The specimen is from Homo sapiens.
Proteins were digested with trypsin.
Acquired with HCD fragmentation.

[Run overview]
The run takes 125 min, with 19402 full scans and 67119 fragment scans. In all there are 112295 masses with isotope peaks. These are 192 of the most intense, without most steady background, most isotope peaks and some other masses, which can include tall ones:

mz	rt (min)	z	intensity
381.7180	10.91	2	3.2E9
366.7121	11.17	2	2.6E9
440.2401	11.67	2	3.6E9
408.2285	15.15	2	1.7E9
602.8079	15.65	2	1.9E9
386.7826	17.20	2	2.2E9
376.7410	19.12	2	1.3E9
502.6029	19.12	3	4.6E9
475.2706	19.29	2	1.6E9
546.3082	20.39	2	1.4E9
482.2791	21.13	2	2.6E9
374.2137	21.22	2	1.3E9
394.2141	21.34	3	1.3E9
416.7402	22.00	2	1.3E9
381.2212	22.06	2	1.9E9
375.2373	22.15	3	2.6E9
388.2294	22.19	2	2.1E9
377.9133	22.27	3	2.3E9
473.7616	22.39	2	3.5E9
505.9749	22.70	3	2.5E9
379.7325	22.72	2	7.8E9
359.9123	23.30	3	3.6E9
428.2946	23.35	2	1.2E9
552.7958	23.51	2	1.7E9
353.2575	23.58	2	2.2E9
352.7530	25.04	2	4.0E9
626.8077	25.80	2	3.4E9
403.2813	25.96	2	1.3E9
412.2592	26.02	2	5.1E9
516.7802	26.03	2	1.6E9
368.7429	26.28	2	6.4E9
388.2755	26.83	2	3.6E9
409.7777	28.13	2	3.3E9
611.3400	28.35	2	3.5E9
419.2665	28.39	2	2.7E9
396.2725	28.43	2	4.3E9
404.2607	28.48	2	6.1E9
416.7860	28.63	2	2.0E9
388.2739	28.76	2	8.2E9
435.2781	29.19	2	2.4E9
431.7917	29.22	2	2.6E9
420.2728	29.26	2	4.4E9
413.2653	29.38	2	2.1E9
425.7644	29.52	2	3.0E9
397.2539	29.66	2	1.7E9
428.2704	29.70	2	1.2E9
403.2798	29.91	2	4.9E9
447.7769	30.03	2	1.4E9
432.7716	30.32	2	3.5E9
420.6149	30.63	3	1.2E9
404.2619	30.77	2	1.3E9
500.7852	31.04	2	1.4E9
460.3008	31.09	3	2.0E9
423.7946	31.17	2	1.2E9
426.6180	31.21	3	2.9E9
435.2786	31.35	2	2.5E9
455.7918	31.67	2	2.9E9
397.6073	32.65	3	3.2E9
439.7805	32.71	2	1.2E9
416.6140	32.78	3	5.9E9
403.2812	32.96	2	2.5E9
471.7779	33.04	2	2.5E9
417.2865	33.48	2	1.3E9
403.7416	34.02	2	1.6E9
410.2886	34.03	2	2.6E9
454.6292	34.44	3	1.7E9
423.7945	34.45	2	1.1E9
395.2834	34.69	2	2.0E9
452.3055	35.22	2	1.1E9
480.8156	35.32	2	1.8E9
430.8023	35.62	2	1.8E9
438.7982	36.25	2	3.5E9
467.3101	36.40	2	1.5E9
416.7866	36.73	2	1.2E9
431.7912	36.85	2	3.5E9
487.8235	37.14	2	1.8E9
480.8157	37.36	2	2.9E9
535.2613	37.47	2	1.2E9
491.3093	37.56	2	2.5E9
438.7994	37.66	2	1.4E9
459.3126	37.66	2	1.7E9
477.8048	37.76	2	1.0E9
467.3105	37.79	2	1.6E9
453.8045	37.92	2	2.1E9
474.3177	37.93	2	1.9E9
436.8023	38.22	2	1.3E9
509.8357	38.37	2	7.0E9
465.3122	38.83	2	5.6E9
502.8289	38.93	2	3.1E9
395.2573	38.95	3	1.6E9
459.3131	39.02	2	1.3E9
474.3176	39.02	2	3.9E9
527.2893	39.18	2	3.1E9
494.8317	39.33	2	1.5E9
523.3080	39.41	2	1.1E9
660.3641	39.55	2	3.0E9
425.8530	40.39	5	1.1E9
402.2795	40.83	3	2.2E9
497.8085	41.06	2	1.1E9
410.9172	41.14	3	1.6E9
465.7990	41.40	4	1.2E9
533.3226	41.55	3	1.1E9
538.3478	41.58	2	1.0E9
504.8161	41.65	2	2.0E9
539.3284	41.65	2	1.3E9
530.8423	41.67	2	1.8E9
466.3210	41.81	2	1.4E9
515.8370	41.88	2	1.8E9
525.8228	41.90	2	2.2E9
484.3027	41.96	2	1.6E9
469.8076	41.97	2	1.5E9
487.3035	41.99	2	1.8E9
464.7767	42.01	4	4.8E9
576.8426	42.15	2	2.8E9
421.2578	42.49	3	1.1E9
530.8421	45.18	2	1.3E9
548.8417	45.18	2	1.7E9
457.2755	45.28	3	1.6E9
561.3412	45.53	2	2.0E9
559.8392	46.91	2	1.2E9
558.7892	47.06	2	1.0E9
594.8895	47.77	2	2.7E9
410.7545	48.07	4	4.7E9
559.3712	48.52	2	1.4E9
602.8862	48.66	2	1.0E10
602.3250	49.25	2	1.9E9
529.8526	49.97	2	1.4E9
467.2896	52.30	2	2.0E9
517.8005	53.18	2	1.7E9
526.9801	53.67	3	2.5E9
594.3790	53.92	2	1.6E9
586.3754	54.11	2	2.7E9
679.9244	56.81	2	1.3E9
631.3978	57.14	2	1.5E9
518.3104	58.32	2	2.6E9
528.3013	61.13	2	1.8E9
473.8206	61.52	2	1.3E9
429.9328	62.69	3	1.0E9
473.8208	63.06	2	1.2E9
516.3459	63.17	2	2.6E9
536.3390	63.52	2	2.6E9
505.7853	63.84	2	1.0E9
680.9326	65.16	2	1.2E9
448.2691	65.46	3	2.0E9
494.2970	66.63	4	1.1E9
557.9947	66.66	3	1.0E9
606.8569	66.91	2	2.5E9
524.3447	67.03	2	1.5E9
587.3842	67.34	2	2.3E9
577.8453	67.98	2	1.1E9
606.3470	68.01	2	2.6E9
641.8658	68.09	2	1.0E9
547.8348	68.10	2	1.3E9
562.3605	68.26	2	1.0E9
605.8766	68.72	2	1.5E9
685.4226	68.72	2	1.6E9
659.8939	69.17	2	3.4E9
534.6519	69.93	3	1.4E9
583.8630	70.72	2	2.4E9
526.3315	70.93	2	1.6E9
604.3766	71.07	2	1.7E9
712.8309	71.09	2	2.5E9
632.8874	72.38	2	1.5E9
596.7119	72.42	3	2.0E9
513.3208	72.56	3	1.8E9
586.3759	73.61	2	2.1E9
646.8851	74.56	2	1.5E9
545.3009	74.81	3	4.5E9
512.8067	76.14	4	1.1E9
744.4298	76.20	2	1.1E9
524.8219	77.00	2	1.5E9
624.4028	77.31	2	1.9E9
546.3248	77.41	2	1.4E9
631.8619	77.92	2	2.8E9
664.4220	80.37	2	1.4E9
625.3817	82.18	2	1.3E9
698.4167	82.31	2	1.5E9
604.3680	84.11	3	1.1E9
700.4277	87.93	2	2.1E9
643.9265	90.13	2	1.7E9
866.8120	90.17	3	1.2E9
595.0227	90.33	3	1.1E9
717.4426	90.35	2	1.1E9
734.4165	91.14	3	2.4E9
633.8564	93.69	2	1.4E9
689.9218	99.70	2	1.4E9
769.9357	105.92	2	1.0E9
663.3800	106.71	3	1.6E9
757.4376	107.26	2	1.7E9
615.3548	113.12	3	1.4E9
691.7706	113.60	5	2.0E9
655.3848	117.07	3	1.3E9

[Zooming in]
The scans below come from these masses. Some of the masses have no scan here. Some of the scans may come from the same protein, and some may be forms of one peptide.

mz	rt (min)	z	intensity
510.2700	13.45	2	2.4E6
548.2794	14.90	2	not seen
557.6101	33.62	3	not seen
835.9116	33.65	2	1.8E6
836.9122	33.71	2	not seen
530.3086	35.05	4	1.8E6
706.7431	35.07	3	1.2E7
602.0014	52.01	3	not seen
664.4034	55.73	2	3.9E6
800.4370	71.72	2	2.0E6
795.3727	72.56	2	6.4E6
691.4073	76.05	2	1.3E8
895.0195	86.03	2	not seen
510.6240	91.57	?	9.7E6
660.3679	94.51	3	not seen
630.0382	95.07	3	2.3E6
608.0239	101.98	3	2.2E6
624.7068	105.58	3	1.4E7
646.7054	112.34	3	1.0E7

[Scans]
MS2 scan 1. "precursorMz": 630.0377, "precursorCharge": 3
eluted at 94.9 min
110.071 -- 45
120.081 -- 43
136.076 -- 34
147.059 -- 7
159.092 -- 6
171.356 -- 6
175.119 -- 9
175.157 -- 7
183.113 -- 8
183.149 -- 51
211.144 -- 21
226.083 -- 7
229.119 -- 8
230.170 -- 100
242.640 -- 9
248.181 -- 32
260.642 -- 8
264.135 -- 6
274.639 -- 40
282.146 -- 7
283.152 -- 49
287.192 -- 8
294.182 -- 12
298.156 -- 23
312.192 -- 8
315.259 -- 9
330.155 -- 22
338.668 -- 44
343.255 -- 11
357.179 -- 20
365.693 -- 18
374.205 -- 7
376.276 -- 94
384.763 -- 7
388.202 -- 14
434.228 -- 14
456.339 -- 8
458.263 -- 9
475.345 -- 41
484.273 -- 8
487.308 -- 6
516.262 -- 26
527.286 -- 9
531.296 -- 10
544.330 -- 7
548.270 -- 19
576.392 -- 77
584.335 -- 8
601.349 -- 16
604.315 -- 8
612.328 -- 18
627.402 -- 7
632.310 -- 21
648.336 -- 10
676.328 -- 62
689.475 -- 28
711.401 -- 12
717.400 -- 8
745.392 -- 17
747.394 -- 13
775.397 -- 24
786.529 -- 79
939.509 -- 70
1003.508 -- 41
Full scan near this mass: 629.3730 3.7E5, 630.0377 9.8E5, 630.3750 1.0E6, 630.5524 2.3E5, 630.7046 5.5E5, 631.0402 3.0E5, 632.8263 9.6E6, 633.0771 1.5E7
Assignment: [TMT6plex]-GM[Oxidation]NQVLDVPLTVK[TMT6plex] (0.99)
What each peak is: 230.170 = cleaved tag; 287.192 = b1; 294.182 = PLT-H2O internal; 312.192 = PLT internal; 376.276 = y1; 384.763 = y5-H2O++; 434.228 = b2; 475.345 = y2; 484.273 = b3-CH4SO; 548.270 = b3; 576.392 = y3; 612.328 = b4-CH4SO; 648.336 = a4; 676.328 = b4; 689.475 = y4; 711.401 = b5-CH4SO; 775.397 = b5; 786.529 = y5; 939.509 = b7-CH4SO; 1003.508 = b7

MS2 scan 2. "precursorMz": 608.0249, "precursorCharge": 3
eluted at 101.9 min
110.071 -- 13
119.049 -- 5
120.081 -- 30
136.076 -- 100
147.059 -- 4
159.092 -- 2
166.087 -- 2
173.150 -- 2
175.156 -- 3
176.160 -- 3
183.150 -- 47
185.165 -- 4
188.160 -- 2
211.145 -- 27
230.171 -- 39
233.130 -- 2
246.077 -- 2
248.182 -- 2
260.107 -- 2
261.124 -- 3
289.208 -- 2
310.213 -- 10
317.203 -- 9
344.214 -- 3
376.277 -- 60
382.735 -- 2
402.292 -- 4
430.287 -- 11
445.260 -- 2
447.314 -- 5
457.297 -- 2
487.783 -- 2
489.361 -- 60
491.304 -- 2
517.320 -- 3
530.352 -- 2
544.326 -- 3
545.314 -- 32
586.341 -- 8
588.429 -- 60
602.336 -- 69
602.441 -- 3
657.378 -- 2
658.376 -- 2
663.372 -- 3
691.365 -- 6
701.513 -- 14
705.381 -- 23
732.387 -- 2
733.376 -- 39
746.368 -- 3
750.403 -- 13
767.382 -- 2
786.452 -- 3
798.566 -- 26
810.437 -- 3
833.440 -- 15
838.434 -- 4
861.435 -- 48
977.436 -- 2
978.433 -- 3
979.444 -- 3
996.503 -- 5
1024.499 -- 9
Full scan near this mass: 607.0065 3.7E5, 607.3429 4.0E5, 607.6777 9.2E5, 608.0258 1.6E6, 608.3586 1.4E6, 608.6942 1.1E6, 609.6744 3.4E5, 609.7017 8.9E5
Assignment: [TMT6plex]-SIDGMQYPIVIK[TMT6plex] (0.99)
What each peak is: 136.076 = Y immonium; 183.150 = PI-CO internal; 211.145 = PI internal; 230.171 = cleaved tag; 233.130 = YP-CO internal; 260.107 = MQ internal; 261.124 = YP internal; 289.208 = a1; 310.213 = PIV internal; 317.203 = b1; 376.277 = y1; 402.292 = a2; 430.287 = b2; 489.361 = y2; 517.320 = a3; 545.314 = b3; 588.429 = y3; 602.336 = b4; 701.513 = y4; 705.381 = a5; 733.376 = b5; 798.566 = y5; 833.440 = a6; 861.435 = b6; 996.503 = a7; 1024.499 = b7

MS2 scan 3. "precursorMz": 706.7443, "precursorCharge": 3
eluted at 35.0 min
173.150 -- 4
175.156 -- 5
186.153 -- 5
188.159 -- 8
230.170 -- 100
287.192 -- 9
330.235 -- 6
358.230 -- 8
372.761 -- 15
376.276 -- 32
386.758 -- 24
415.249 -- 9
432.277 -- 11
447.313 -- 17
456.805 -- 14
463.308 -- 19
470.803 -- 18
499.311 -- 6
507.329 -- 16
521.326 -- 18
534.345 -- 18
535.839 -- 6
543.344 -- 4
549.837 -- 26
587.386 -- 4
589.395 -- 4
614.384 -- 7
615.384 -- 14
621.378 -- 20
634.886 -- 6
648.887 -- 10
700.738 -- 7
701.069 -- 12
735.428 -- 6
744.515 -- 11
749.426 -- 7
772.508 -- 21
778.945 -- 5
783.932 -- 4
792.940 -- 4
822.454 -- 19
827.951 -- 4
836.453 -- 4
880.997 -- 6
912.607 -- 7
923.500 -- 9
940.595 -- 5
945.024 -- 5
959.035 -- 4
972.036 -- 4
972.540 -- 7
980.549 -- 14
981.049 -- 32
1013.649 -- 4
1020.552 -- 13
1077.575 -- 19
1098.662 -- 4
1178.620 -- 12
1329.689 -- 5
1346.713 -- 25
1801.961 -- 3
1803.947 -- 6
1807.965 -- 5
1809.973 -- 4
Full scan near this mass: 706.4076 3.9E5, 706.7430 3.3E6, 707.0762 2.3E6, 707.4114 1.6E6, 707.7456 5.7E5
Assignment: [TMT6plex]-GAGK[TMT6plex]PATGPTNSSSAK[TMT6plex] (0.99)
What each peak is: 230.170 = cleaved tag; 287.192 = b1; 330.235 = a2; 358.230 = b2; 376.276 = y1; 386.758 = b4++; 415.249 = b3; 447.313 = y2; 470.803 = b6++; 521.326 = b7++; 534.345 = y3; 549.837 = b8++; 621.378 = y4; 648.887 = b10++; 700.738 = precursor-H2O+++; 701.069 = precursor-NH3+++; 744.515 = a4; 749.426 = b12++; 772.508 = b4; 783.932 = b13-H2O++; 792.940 = b13++; 822.454 = y6; 827.951 = b14-NH3++; 836.453 = b14++; 880.997 = y14++; 912.607 = a6; 923.500 = y7; 940.595 = b6; 1020.552 = y8; 1077.575 = y9; 1098.662 = b8; 1178.620 = y10; 1329.689 = y12-NH3; 1346.713 = y12

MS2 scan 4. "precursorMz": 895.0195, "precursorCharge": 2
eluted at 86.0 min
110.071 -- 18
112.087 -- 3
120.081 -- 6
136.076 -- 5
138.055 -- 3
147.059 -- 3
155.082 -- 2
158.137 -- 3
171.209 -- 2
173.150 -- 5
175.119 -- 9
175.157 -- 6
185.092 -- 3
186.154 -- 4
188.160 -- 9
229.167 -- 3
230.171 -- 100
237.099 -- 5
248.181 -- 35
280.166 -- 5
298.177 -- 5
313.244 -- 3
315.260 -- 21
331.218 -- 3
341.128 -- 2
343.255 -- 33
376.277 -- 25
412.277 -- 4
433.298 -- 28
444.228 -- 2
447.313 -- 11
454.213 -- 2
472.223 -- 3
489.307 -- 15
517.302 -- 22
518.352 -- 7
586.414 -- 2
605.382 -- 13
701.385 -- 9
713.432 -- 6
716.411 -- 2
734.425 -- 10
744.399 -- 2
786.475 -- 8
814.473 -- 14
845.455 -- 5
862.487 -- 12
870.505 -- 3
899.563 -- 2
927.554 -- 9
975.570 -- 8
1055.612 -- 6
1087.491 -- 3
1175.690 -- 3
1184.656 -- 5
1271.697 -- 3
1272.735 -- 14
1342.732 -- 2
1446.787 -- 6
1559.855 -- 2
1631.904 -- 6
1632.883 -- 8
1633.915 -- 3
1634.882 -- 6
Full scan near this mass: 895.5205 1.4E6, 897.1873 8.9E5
Assignment: [+229.1629]-LC[+71.0371]PSLIQESAAK[+229.1629] (0.90)
What each peak is: 185.092 = PS internal; 230.171 = cleaved tag; 280.166 = PSL-H2O internal; 298.177 = PSL internal; 315.260 = a1; 343.255 = b1; 376.277 = y1; 447.313 = y2; 472.223 = C[+71.0371]PSL internal; 489.307 = a2; 517.302 = b2; 518.352 = y3; 605.382 = y4; 701.385 = b4; 716.411 = y5-H2O; 734.425 = y5; 786.475 = a5; 814.473 = b5; 845.455 = y6-NH3; 862.487 = y6; 899.563 = a6; 927.554 = b6; 975.570 = y7; 1055.612 = b7; 1175.690 = y9; 1184.656 = b8; 1271.697 = b9; 1272.735 = y10; 1342.732 = b10; 1446.787 = y11

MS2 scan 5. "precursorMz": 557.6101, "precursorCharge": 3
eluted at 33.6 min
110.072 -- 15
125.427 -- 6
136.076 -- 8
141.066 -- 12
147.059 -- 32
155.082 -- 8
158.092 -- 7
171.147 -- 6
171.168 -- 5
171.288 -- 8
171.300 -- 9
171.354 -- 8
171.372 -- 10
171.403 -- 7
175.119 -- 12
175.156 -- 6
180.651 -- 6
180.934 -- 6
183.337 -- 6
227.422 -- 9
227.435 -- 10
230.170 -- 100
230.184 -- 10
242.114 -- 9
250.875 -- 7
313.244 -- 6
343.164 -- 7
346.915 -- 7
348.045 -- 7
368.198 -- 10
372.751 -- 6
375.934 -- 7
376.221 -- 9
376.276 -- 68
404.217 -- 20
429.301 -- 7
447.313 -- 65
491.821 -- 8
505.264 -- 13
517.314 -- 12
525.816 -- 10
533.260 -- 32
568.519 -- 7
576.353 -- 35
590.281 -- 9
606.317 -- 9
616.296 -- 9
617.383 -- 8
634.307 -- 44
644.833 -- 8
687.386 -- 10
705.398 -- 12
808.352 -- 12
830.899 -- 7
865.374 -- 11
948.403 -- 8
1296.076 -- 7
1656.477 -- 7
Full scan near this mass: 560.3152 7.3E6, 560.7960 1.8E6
Assignment: [+229.1629]-C[+71.0371]ETC[+71.0371]GTEEAK[+229.1629] (0.90)
What each peak is: 230.170 = cleaved tag; 376.221 = a1; 376.276 = y1; 404.217 = b1; 429.301 = y2-H2O; 447.313 = y2; 505.264 = a2; 533.260 = b2; 576.353 = y3; 606.317 = a3; 616.296 = b3-H2O; 634.307 = b3; 687.386 = y4-H2O; 705.398 = y4; 808.352 = b4; 865.374 = b5; 948.403 = b6-H2O

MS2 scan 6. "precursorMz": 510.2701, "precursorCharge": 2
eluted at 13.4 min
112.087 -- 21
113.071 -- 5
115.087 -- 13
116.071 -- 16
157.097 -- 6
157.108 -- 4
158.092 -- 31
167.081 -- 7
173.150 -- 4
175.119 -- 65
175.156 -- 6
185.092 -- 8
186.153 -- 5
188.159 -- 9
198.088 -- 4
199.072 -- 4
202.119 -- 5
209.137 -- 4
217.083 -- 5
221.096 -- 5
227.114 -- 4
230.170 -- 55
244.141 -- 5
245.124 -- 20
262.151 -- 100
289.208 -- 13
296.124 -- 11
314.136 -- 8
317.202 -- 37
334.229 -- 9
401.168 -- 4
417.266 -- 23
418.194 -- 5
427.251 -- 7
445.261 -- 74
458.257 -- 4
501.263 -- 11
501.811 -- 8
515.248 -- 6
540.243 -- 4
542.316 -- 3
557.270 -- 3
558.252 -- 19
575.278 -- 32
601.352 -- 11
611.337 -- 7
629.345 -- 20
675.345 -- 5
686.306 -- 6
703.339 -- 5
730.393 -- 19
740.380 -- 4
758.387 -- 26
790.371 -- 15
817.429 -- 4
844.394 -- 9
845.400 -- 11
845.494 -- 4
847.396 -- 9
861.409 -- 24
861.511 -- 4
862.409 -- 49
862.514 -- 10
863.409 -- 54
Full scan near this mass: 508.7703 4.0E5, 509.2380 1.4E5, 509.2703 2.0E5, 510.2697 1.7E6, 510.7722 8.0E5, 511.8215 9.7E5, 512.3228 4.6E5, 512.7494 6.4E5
Assignment: [TMT6plex]-SQPSESR (0.99)
What each peak is: 112.087 = R-NH3 immonium; 157.097 = PS-CO internal; 157.108 = y1-H2O; 158.092 = y1-NH3; 167.081 = PS-H2O internal; 175.119 = y1; 185.092 = PS internal; 199.072 = SE-H2O internal; 217.083 = SE internal; 230.170 = cleaved tag; 244.141 = y2-H2O; 245.124 = y2-NH3; 262.151 = y2; 289.208 = a1; 296.124 = PSE-H2O internal; 314.136 = PSE internal; 317.202 = b1; 401.168 = PSES internal; 417.266 = a2; 427.251 = b2-H2O; 445.261 = b2; 501.263 = precursor-H2O++; 542.316 = b3; 557.270 = y5-H2O; 558.252 = y5-NH3; 575.278 = y5; 601.352 = a4; 611.337 = b4-H2O; 629.345 = b4; 686.306 = y6-NH3; 703.339 = y6; 730.393 = a5; 740.380 = b5-H2O; 758.387 = b5

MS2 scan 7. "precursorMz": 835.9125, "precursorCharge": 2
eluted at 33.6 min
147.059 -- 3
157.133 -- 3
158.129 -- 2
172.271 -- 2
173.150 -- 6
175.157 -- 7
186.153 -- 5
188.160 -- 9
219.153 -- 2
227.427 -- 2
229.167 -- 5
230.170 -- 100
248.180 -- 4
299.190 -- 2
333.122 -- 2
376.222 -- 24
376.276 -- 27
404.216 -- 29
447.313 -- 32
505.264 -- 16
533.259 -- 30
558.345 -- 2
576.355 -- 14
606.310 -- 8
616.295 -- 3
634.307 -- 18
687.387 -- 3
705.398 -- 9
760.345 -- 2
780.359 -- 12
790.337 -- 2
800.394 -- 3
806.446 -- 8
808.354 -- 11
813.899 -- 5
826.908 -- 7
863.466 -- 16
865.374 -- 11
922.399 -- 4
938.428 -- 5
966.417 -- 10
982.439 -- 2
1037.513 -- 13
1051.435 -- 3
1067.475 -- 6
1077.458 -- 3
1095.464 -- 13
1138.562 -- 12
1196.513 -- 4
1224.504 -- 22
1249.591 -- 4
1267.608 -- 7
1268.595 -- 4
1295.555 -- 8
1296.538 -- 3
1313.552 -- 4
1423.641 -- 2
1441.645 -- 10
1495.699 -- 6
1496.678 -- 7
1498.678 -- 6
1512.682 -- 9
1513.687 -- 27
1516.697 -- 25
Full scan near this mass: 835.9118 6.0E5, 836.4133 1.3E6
The same neutral mass as scan 5, at another charge and at about the same time. Shared peaks include that scan's b2, b3, b4, b5, y1, y2, y3 and y4.
Assignment: [+229.1629]-C[+71.0371]ETC[+71.0371]GTEEAK[+229.1629] (0.90)
What each peak is: 230.170 = cleaved tag; 333.122 = TC[+71.0371]G internal; 376.222 = a1; 376.276 = y1; 404.216 = b1; 447.313 = y2; 505.264 = a2; 533.259 = b2; 558.345 = y3-H2O; 576.355 = y3; 606.310 = a3; 616.295 = b3-H2O; 634.307 = b3; 687.387 = y4-H2O; 705.398 = y4; 780.359 = a4; 790.337 = b4-H2O; 806.446 = y5; 808.354 = b4; 826.908 = precursor-H2O++; 863.466 = y6; 865.374 = b5; 938.428 = a6; 966.417 = b6; 1037.513 = y7; 1067.475 = a7; 1077.458 = b7-H2O; 1095.464 = b7; 1138.562 = y8; 1196.513 = a8; 1224.504 = b8; 1249.591 = y9-H2O; 1267.608 = y9; 1295.555 = b9

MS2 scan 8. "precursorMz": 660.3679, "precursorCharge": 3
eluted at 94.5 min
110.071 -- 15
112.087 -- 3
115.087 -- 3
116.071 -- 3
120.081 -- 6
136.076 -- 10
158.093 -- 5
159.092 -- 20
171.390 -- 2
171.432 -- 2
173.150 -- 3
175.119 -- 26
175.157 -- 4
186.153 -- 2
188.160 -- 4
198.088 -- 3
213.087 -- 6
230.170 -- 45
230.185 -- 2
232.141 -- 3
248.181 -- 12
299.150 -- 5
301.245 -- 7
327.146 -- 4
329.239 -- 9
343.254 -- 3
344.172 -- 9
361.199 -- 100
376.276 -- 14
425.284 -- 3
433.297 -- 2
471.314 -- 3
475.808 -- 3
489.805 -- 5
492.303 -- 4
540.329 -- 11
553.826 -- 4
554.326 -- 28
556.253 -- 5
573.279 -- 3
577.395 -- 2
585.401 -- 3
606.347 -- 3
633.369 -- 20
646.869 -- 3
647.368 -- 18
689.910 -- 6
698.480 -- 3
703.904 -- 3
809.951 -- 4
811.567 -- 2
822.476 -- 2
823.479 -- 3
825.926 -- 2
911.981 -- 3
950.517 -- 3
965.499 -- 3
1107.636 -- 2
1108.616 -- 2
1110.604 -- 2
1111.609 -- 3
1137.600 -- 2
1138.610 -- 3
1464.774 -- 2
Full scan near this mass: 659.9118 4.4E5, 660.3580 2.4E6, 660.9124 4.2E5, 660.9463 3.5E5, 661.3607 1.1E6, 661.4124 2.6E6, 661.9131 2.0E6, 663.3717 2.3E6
Assignment: [TMT6plex]-VYK[TMT6plex]EEWIPDWR (0.99)
What each peak is: 112.087 = R-NH3 immonium; 136.076 = Y immonium; 158.093 = y1-NH3; 159.092 = W immonium; 175.119 = y1; 213.087 = PD internal; 230.170 = cleaved tag; 301.245 = a1; 329.239 = b1; 344.172 = y2-NH3; 361.199 = y2; 425.284 = b3++; 489.805 = b4++; 492.303 = b2; 554.326 = b5++; 556.253 = y4-NH3; 573.279 = y4; 647.368 = b6++; 703.904 = b7++; 809.951 = b9++; 825.926 = y10++; 1107.636 = b5

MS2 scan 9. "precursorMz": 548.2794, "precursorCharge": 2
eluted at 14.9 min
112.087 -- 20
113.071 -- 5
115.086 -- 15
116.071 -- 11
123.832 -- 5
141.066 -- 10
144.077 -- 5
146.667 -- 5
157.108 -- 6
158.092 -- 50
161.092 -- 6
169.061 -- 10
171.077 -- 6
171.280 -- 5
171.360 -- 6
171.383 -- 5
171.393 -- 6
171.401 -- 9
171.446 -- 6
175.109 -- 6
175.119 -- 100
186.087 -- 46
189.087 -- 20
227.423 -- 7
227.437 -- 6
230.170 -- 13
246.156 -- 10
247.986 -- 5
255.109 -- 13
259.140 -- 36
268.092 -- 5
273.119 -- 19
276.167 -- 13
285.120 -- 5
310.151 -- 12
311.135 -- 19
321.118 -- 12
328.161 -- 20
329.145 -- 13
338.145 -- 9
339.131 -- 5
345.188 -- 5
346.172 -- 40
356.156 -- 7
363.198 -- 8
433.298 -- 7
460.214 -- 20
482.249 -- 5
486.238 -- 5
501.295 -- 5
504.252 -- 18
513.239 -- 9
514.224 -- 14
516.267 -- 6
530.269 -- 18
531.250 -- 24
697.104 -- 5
Assignment: no peptide assigned

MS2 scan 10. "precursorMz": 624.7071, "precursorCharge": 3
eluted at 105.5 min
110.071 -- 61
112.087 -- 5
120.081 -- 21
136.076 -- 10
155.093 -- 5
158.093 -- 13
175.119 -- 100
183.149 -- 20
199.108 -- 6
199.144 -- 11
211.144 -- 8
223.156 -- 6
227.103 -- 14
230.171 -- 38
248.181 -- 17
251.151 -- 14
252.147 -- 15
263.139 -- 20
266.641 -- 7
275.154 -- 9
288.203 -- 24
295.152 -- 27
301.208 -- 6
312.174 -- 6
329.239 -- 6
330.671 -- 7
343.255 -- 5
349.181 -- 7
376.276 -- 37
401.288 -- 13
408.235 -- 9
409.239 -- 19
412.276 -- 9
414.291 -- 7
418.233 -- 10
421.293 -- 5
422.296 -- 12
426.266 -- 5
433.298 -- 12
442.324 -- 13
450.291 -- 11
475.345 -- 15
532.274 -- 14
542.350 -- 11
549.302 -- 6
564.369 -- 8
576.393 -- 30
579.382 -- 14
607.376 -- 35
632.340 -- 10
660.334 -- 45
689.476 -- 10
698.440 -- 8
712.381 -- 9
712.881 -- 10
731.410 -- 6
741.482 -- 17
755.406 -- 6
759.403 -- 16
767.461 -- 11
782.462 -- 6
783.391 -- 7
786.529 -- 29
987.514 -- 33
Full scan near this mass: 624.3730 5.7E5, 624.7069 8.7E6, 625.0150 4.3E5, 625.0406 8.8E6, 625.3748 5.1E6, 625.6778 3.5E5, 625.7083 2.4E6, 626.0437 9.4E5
Compared with scan 1, this peptide measures about 15.99 Da lighter. The peaks in common include that scan's y1, y2, y3, y4 and y5. Moved by the same mass: scan 1's b2 to 418.233, b3 to 532.274, b4 to 660.334, b5 to 759.403, b7 to 987.514.
Assignment: [TMT6plex]-GMNQVLDVPLTVK[TMT6plex] (0.99)
What each peak is: 230.171 = cleaved tag; 376.276 = y1; 418.233 = b2; 475.345 = y2; 532.274 = b3; 576.393 = y3; 632.340 = a4; 660.334 = b4; 689.476 = y4; 731.410 = a5; 759.403 = b5; 786.529 = y5; 987.514 = b7

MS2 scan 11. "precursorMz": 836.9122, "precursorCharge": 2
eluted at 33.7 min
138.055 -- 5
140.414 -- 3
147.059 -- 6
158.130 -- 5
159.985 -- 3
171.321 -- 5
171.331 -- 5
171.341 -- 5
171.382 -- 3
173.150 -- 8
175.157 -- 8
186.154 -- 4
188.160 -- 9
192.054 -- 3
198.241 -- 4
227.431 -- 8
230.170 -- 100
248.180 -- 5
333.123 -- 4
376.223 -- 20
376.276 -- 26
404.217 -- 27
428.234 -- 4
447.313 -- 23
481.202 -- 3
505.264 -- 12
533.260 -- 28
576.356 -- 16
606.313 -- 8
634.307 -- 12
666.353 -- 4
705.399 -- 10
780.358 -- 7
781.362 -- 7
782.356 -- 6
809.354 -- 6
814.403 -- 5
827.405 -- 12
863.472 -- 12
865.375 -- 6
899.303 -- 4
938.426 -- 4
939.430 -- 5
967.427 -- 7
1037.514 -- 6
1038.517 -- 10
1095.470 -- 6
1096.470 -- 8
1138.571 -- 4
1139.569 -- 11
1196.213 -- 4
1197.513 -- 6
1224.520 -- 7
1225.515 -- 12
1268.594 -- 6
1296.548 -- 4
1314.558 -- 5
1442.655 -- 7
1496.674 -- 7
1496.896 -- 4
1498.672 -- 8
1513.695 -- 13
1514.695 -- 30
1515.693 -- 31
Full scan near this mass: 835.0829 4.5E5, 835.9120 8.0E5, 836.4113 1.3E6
Assignment: [+229.1629]-C[+71.0371]ETC[+71.0371]GTEEAK[+229.1629] as its M+2 isotope (0.90)
What each peak is: 230.170 = cleaved tag; 333.123 = TC[+71.0371]G internal; 376.223 = a1; 376.276 = y1; 404.217 = b1; 447.313 = y2; 505.264 = a2; 533.260 = b2; 576.356 = y3; 606.313 = a3; 634.307 = b3; 705.399 = y4; 827.405 = precursor-NH3++; 863.472 = y6; 865.375 = b5; 1037.514 = y7; 1038.517 = y7 isotope; 1095.470 = b7; 1096.470 = b7 isotope; 1138.571 = y8; 1139.569 = y8 isotope

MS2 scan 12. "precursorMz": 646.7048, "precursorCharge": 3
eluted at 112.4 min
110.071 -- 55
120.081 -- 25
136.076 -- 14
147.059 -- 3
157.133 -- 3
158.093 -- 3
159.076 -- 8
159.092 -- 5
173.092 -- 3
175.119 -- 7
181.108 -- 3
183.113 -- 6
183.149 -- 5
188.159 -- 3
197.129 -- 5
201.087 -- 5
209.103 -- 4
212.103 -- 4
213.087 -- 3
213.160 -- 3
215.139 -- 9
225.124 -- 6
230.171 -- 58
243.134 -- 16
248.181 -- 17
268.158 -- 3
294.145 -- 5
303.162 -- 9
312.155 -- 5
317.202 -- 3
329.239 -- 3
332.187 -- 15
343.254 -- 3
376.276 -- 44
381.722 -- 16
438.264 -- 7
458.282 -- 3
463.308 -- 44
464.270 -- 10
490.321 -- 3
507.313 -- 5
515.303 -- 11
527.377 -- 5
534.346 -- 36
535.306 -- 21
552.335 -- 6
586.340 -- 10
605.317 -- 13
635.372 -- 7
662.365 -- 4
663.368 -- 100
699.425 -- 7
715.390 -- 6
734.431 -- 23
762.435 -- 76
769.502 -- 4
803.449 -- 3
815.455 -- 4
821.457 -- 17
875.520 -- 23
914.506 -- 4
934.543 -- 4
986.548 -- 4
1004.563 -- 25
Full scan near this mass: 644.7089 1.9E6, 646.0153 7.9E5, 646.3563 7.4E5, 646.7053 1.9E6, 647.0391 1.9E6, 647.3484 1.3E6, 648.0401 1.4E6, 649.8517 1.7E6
Assignment: [TMT6plex]-SFAQVLELSAEASK[TMT6plex] (0.99)
What each peak is: 120.081 = F immonium; 159.076 = SA internal; 173.092 = AE-CO internal; 201.087 = AE internal; 213.160 = VL internal; 215.139 = LE-CO internal; 225.124 = LE-H2O internal; 230.171 = cleaved tag; 243.134 = LE internal; 317.202 = b1; 376.276 = y1; 463.308 = y2; 464.270 = b2; 507.313 = a3; 534.346 = y3; 535.306 = b3; 635.372 = a4; 663.368 = b4; 734.431 = y5; 762.435 = b5; 803.449 = y6-H2O; 821.457 = y6; 875.520 = b6; 934.543 = y7; 986.548 = b7-H2O; 1004.563 = b7

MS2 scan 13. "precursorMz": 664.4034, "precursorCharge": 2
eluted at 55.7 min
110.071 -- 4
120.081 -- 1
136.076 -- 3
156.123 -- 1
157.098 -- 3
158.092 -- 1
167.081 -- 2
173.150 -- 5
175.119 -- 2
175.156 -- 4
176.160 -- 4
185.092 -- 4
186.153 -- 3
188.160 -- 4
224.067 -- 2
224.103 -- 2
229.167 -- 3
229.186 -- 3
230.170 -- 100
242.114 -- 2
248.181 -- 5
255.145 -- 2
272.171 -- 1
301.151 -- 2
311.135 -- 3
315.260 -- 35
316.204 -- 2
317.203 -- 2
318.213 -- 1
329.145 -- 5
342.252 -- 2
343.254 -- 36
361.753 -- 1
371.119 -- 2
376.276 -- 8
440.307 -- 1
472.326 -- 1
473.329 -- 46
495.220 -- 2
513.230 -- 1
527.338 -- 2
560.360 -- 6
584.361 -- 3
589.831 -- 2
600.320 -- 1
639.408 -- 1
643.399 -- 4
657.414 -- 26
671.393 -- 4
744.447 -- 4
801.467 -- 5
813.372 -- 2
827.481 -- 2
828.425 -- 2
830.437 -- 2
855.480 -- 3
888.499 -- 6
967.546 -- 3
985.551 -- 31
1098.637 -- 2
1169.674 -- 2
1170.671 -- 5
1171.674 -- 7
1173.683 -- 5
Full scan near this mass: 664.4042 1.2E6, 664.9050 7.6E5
Assignment: [TMT6plex]-LPSGSPSPK[TMT6plex] (0.99)
What each peak is: 157.098 = PS-CO internal; 167.081 = PS-H2O internal; 185.092 = PS internal; 224.103 = PSG-H2O internal; 230.170 = cleaved tag; 242.114 = PSG internal; 315.260 = a1; 329.145 = PSGS internal; 343.254 = b1; 376.276 = y1; 440.307 = b2; 473.329 = y2; 513.230 = PSGSPS internal; 527.338 = b3; 560.360 = y3; 584.361 = b4; 639.408 = y4-H2O; 643.399 = a5; 657.414 = y4; 671.393 = b5; 744.447 = y5; 801.467 = y6; 827.481 = a7; 855.480 = b7; 888.499 = y7; 967.546 = y8-H2O; 985.551 = y8

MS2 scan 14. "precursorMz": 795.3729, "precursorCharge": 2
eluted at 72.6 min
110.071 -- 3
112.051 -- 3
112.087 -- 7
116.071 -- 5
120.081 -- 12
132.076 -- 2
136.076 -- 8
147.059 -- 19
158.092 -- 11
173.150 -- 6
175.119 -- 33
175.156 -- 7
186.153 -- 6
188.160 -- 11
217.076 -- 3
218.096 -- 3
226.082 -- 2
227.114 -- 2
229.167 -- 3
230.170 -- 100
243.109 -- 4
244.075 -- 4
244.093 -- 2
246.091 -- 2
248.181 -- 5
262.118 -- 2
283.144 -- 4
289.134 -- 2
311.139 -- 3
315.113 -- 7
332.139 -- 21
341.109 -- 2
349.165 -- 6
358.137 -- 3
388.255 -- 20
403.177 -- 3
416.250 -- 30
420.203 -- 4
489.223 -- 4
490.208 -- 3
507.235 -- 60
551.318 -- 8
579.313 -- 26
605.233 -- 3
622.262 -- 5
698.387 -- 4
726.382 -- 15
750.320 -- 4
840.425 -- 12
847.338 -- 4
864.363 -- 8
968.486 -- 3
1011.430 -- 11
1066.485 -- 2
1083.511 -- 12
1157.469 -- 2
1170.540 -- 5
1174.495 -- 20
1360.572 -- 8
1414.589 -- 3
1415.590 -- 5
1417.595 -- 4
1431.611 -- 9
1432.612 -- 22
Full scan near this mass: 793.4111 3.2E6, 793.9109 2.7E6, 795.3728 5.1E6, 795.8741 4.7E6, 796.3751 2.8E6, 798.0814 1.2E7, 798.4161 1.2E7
Assignment: [+229.1629]-WYFNQDSAC[+71.0371]R (0.90)
What each peak is: 112.087 = R-NH3 immonium; 120.081 = F immonium; 136.076 = Y immonium; 158.092 = y1-NH3; 175.119 = y1; 218.096 = AC[+71.0371]-CO internal; 230.170 = cleaved tag; 243.109 = NQ internal; 244.093 = QD internal; 246.091 = AC[+71.0371] internal; 262.118 = FN internal; 283.144 = YF-CO internal; 311.139 = YF internal; 332.139 = y2-NH3; 349.165 = y2; 358.137 = NQD internal; 388.255 = a1; 403.177 = y3-NH3; 416.250 = b1; 420.203 = y3; 489.223 = y4-H2O; 490.208 = y4-NH3; 507.235 = y4; 551.318 = a2; 579.313 = b2; 605.233 = y5-NH3; 622.262 = y5; 698.387 = a3; 726.382 = b3; 750.320 = y6; 840.425 = b4; 847.338 = y7-NH3; 864.363 = y7; 968.486 = b5; 1011.430 = y8; 1066.485 = b6-NH3; 1083.511 = b6; 1157.469 = y9-NH3; 1170.540 = b7; 1174.495 = y9

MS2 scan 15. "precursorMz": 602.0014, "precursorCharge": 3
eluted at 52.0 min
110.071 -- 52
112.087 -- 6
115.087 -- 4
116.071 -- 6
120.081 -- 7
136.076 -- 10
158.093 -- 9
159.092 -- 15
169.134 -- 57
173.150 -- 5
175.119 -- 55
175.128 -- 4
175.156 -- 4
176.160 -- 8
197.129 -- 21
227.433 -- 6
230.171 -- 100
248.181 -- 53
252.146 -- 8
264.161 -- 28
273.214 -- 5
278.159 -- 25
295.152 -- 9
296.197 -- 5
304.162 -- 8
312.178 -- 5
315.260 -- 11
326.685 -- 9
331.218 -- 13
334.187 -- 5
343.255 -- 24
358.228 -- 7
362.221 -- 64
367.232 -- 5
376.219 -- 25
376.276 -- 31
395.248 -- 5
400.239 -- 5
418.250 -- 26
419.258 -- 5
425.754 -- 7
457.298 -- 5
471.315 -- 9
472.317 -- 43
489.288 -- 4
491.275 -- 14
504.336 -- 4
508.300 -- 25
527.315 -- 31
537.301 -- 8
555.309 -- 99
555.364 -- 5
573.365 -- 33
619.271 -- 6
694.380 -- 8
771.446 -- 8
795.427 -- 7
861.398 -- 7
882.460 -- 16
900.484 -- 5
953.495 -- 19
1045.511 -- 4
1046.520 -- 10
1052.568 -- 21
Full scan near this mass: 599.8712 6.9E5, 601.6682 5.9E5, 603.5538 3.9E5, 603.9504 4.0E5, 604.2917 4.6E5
Assignment: [TMT6plex]-TSHPVVASTWPVHR as its M+1 isotope (0.99)
What each peak is: 110.071 = H immonium; 112.087 = R-NH3 immonium; 158.093 = y1-NH3; 159.092 = W immonium; 169.134 = PV-CO internal; 175.119 = y1; 197.129 = PV internal; 230.171 = cleaved tag; 278.159 = b3++; 295.152 = y2-NH3; 296.197 = PVV internal; 312.178 = y2; 326.685 = b4++; 331.218 = b1; 334.187 = HPV internal; 367.232 = PVVA internal; 376.219 = b5++; 400.239 = b2-H2O; 418.250 = b2; 425.754 = b6++; 491.275 = y4-NH3; 508.300 = y4; 527.315 = a3; 537.301 = b3-H2O; 555.309 = b3; 694.380 = y5; 795.427 = y6; 882.460 = y7; 953.495 = y8; 1052.568 = y9

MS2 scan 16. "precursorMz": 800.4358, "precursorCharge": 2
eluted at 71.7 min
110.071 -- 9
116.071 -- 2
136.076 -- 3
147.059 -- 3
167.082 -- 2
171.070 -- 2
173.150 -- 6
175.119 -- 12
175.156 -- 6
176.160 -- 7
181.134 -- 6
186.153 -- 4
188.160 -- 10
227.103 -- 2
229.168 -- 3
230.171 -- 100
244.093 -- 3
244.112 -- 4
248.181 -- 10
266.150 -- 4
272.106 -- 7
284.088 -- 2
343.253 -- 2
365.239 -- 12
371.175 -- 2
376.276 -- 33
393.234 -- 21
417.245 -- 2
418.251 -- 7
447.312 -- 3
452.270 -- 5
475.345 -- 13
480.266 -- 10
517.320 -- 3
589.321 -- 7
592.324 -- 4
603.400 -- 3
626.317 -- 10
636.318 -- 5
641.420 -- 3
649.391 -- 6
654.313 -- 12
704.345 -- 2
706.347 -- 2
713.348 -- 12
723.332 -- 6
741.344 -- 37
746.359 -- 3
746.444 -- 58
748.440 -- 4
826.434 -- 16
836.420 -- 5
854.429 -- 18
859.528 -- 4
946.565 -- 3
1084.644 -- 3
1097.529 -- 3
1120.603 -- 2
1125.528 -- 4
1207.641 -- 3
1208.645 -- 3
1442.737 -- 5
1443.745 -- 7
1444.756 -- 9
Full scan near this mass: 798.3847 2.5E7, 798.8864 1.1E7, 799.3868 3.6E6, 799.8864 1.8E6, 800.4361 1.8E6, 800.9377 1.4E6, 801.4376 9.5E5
Assignment: [+229.1629]-YSC[+71.0371]SLPC[+71.0371]VK[+229.1629] (0.90)
What each peak is: 136.076 = Y immonium; 230.171 = cleaved tag; 244.112 = PC[+71.0371]-CO internal; 272.106 = PC[+71.0371] internal; 365.239 = a1; 371.175 = PC[+71.0371]V internal; 376.276 = y1; 393.234 = b1; 452.270 = a2; 475.345 = y2; 480.266 = b2; 626.317 = a3; 649.391 = y3; 654.313 = b3; 713.348 = a4; 723.332 = b4-H2O; 741.344 = b4; 746.444 = y4; 826.434 = a5; 836.420 = b5-H2O; 854.429 = b5; 859.528 = y5; 946.565 = y6; 1097.529 = a7; 1120.603 = y7; 1125.528 = b7; 1207.641 = y8; 1208.645 = y8 isotope

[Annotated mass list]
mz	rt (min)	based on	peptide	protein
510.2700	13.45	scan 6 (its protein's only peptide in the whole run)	[TMT6plex]-SQPSESR	MRNIP (rests on one peptide)
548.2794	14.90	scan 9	not assigned	-
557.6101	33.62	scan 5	[+229.1629]-C[+71.0371]ETC[+71.0371]GTEEAK[+229.1629]	ZNHIT6
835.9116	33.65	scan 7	[+229.1629]-C[+71.0371]ETC[+71.0371]GTEEAK[+229.1629]	ZNHIT6
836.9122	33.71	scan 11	[+229.1629]-C[+71.0371]ETC[+71.0371]GTEEAK[+229.1629] as its M+2 isotope	ZNHIT6
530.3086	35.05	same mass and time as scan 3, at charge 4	[TMT6plex]-GAGK[TMT6plex]PATGPTNSSSAK[TMT6plex]	HAUS8
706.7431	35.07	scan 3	[TMT6plex]-GAGK[TMT6plex]PATGPTNSSSAK[TMT6plex]	HAUS8
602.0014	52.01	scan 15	[TMT6plex]-TSHPVVASTWPVHR as its M+1 isotope	USP36
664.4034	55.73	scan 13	[TMT6plex]-LPSGSPSPK[TMT6plex]	USP36
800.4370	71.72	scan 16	[+229.1629]-YSC[+71.0371]SLPC[+71.0371]VK[+229.1629]	ZNHIT6
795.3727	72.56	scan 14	[+229.1629]-WYFNQDSAC[+71.0371]R	HAUS8
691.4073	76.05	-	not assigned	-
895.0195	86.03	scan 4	[+229.1629]-LC[+71.0371]PSLIQESAAK[+229.1629]	DUS3L
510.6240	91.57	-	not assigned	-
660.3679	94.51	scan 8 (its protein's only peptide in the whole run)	[TMT6plex]-VYK[TMT6plex]EEWIPDWR	POLR3G (rests on one peptide)
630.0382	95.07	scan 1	[TMT6plex]-GM[Oxidation]NQVLDVPLTVK[TMT6plex]	DUS3L
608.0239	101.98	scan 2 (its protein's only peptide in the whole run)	[TMT6plex]-SIDGMQYPIVIK[TMT6plex]	L2HGDH (rests on one peptide)
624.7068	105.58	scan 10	[TMT6plex]-GMNQVLDVPLTVK[TMT6plex]	DUS3L
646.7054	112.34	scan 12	[TMT6plex]-SFAQVLELSAEASK[TMT6plex]	HAUS8

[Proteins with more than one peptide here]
- Scans 1, 4 and 10: 2 peptides of tRNA-dihydrouridine(47) synthase [NAD(P)(+)]-like (DUS3L, Q96G46). These scans cover residues 123-134 and 423-435 of its 650 residues.
- Scans 3, 12 and 14: 3 peptides of HAUS augmin-like complex subunit 8 (HAUS8, Q9BT25). These scans cover residues 8-23, 311-324 and 346-355 of its 410 residues.
- Scans 5, 7, 11 and 16: 2 peptides of Box C/D snoRNA protein 1 (ZNHIT6, Q9NWK9). These scans cover residues 220-229 and 238-246 of its 470 residues.
- Scans 13 and 15: 2 peptides of Ubiquitin carboxyl-terminal hydrolase 36 (USP36, Q9P275). These scans cover residues 509-517 and 724-737 of its 1123 residues.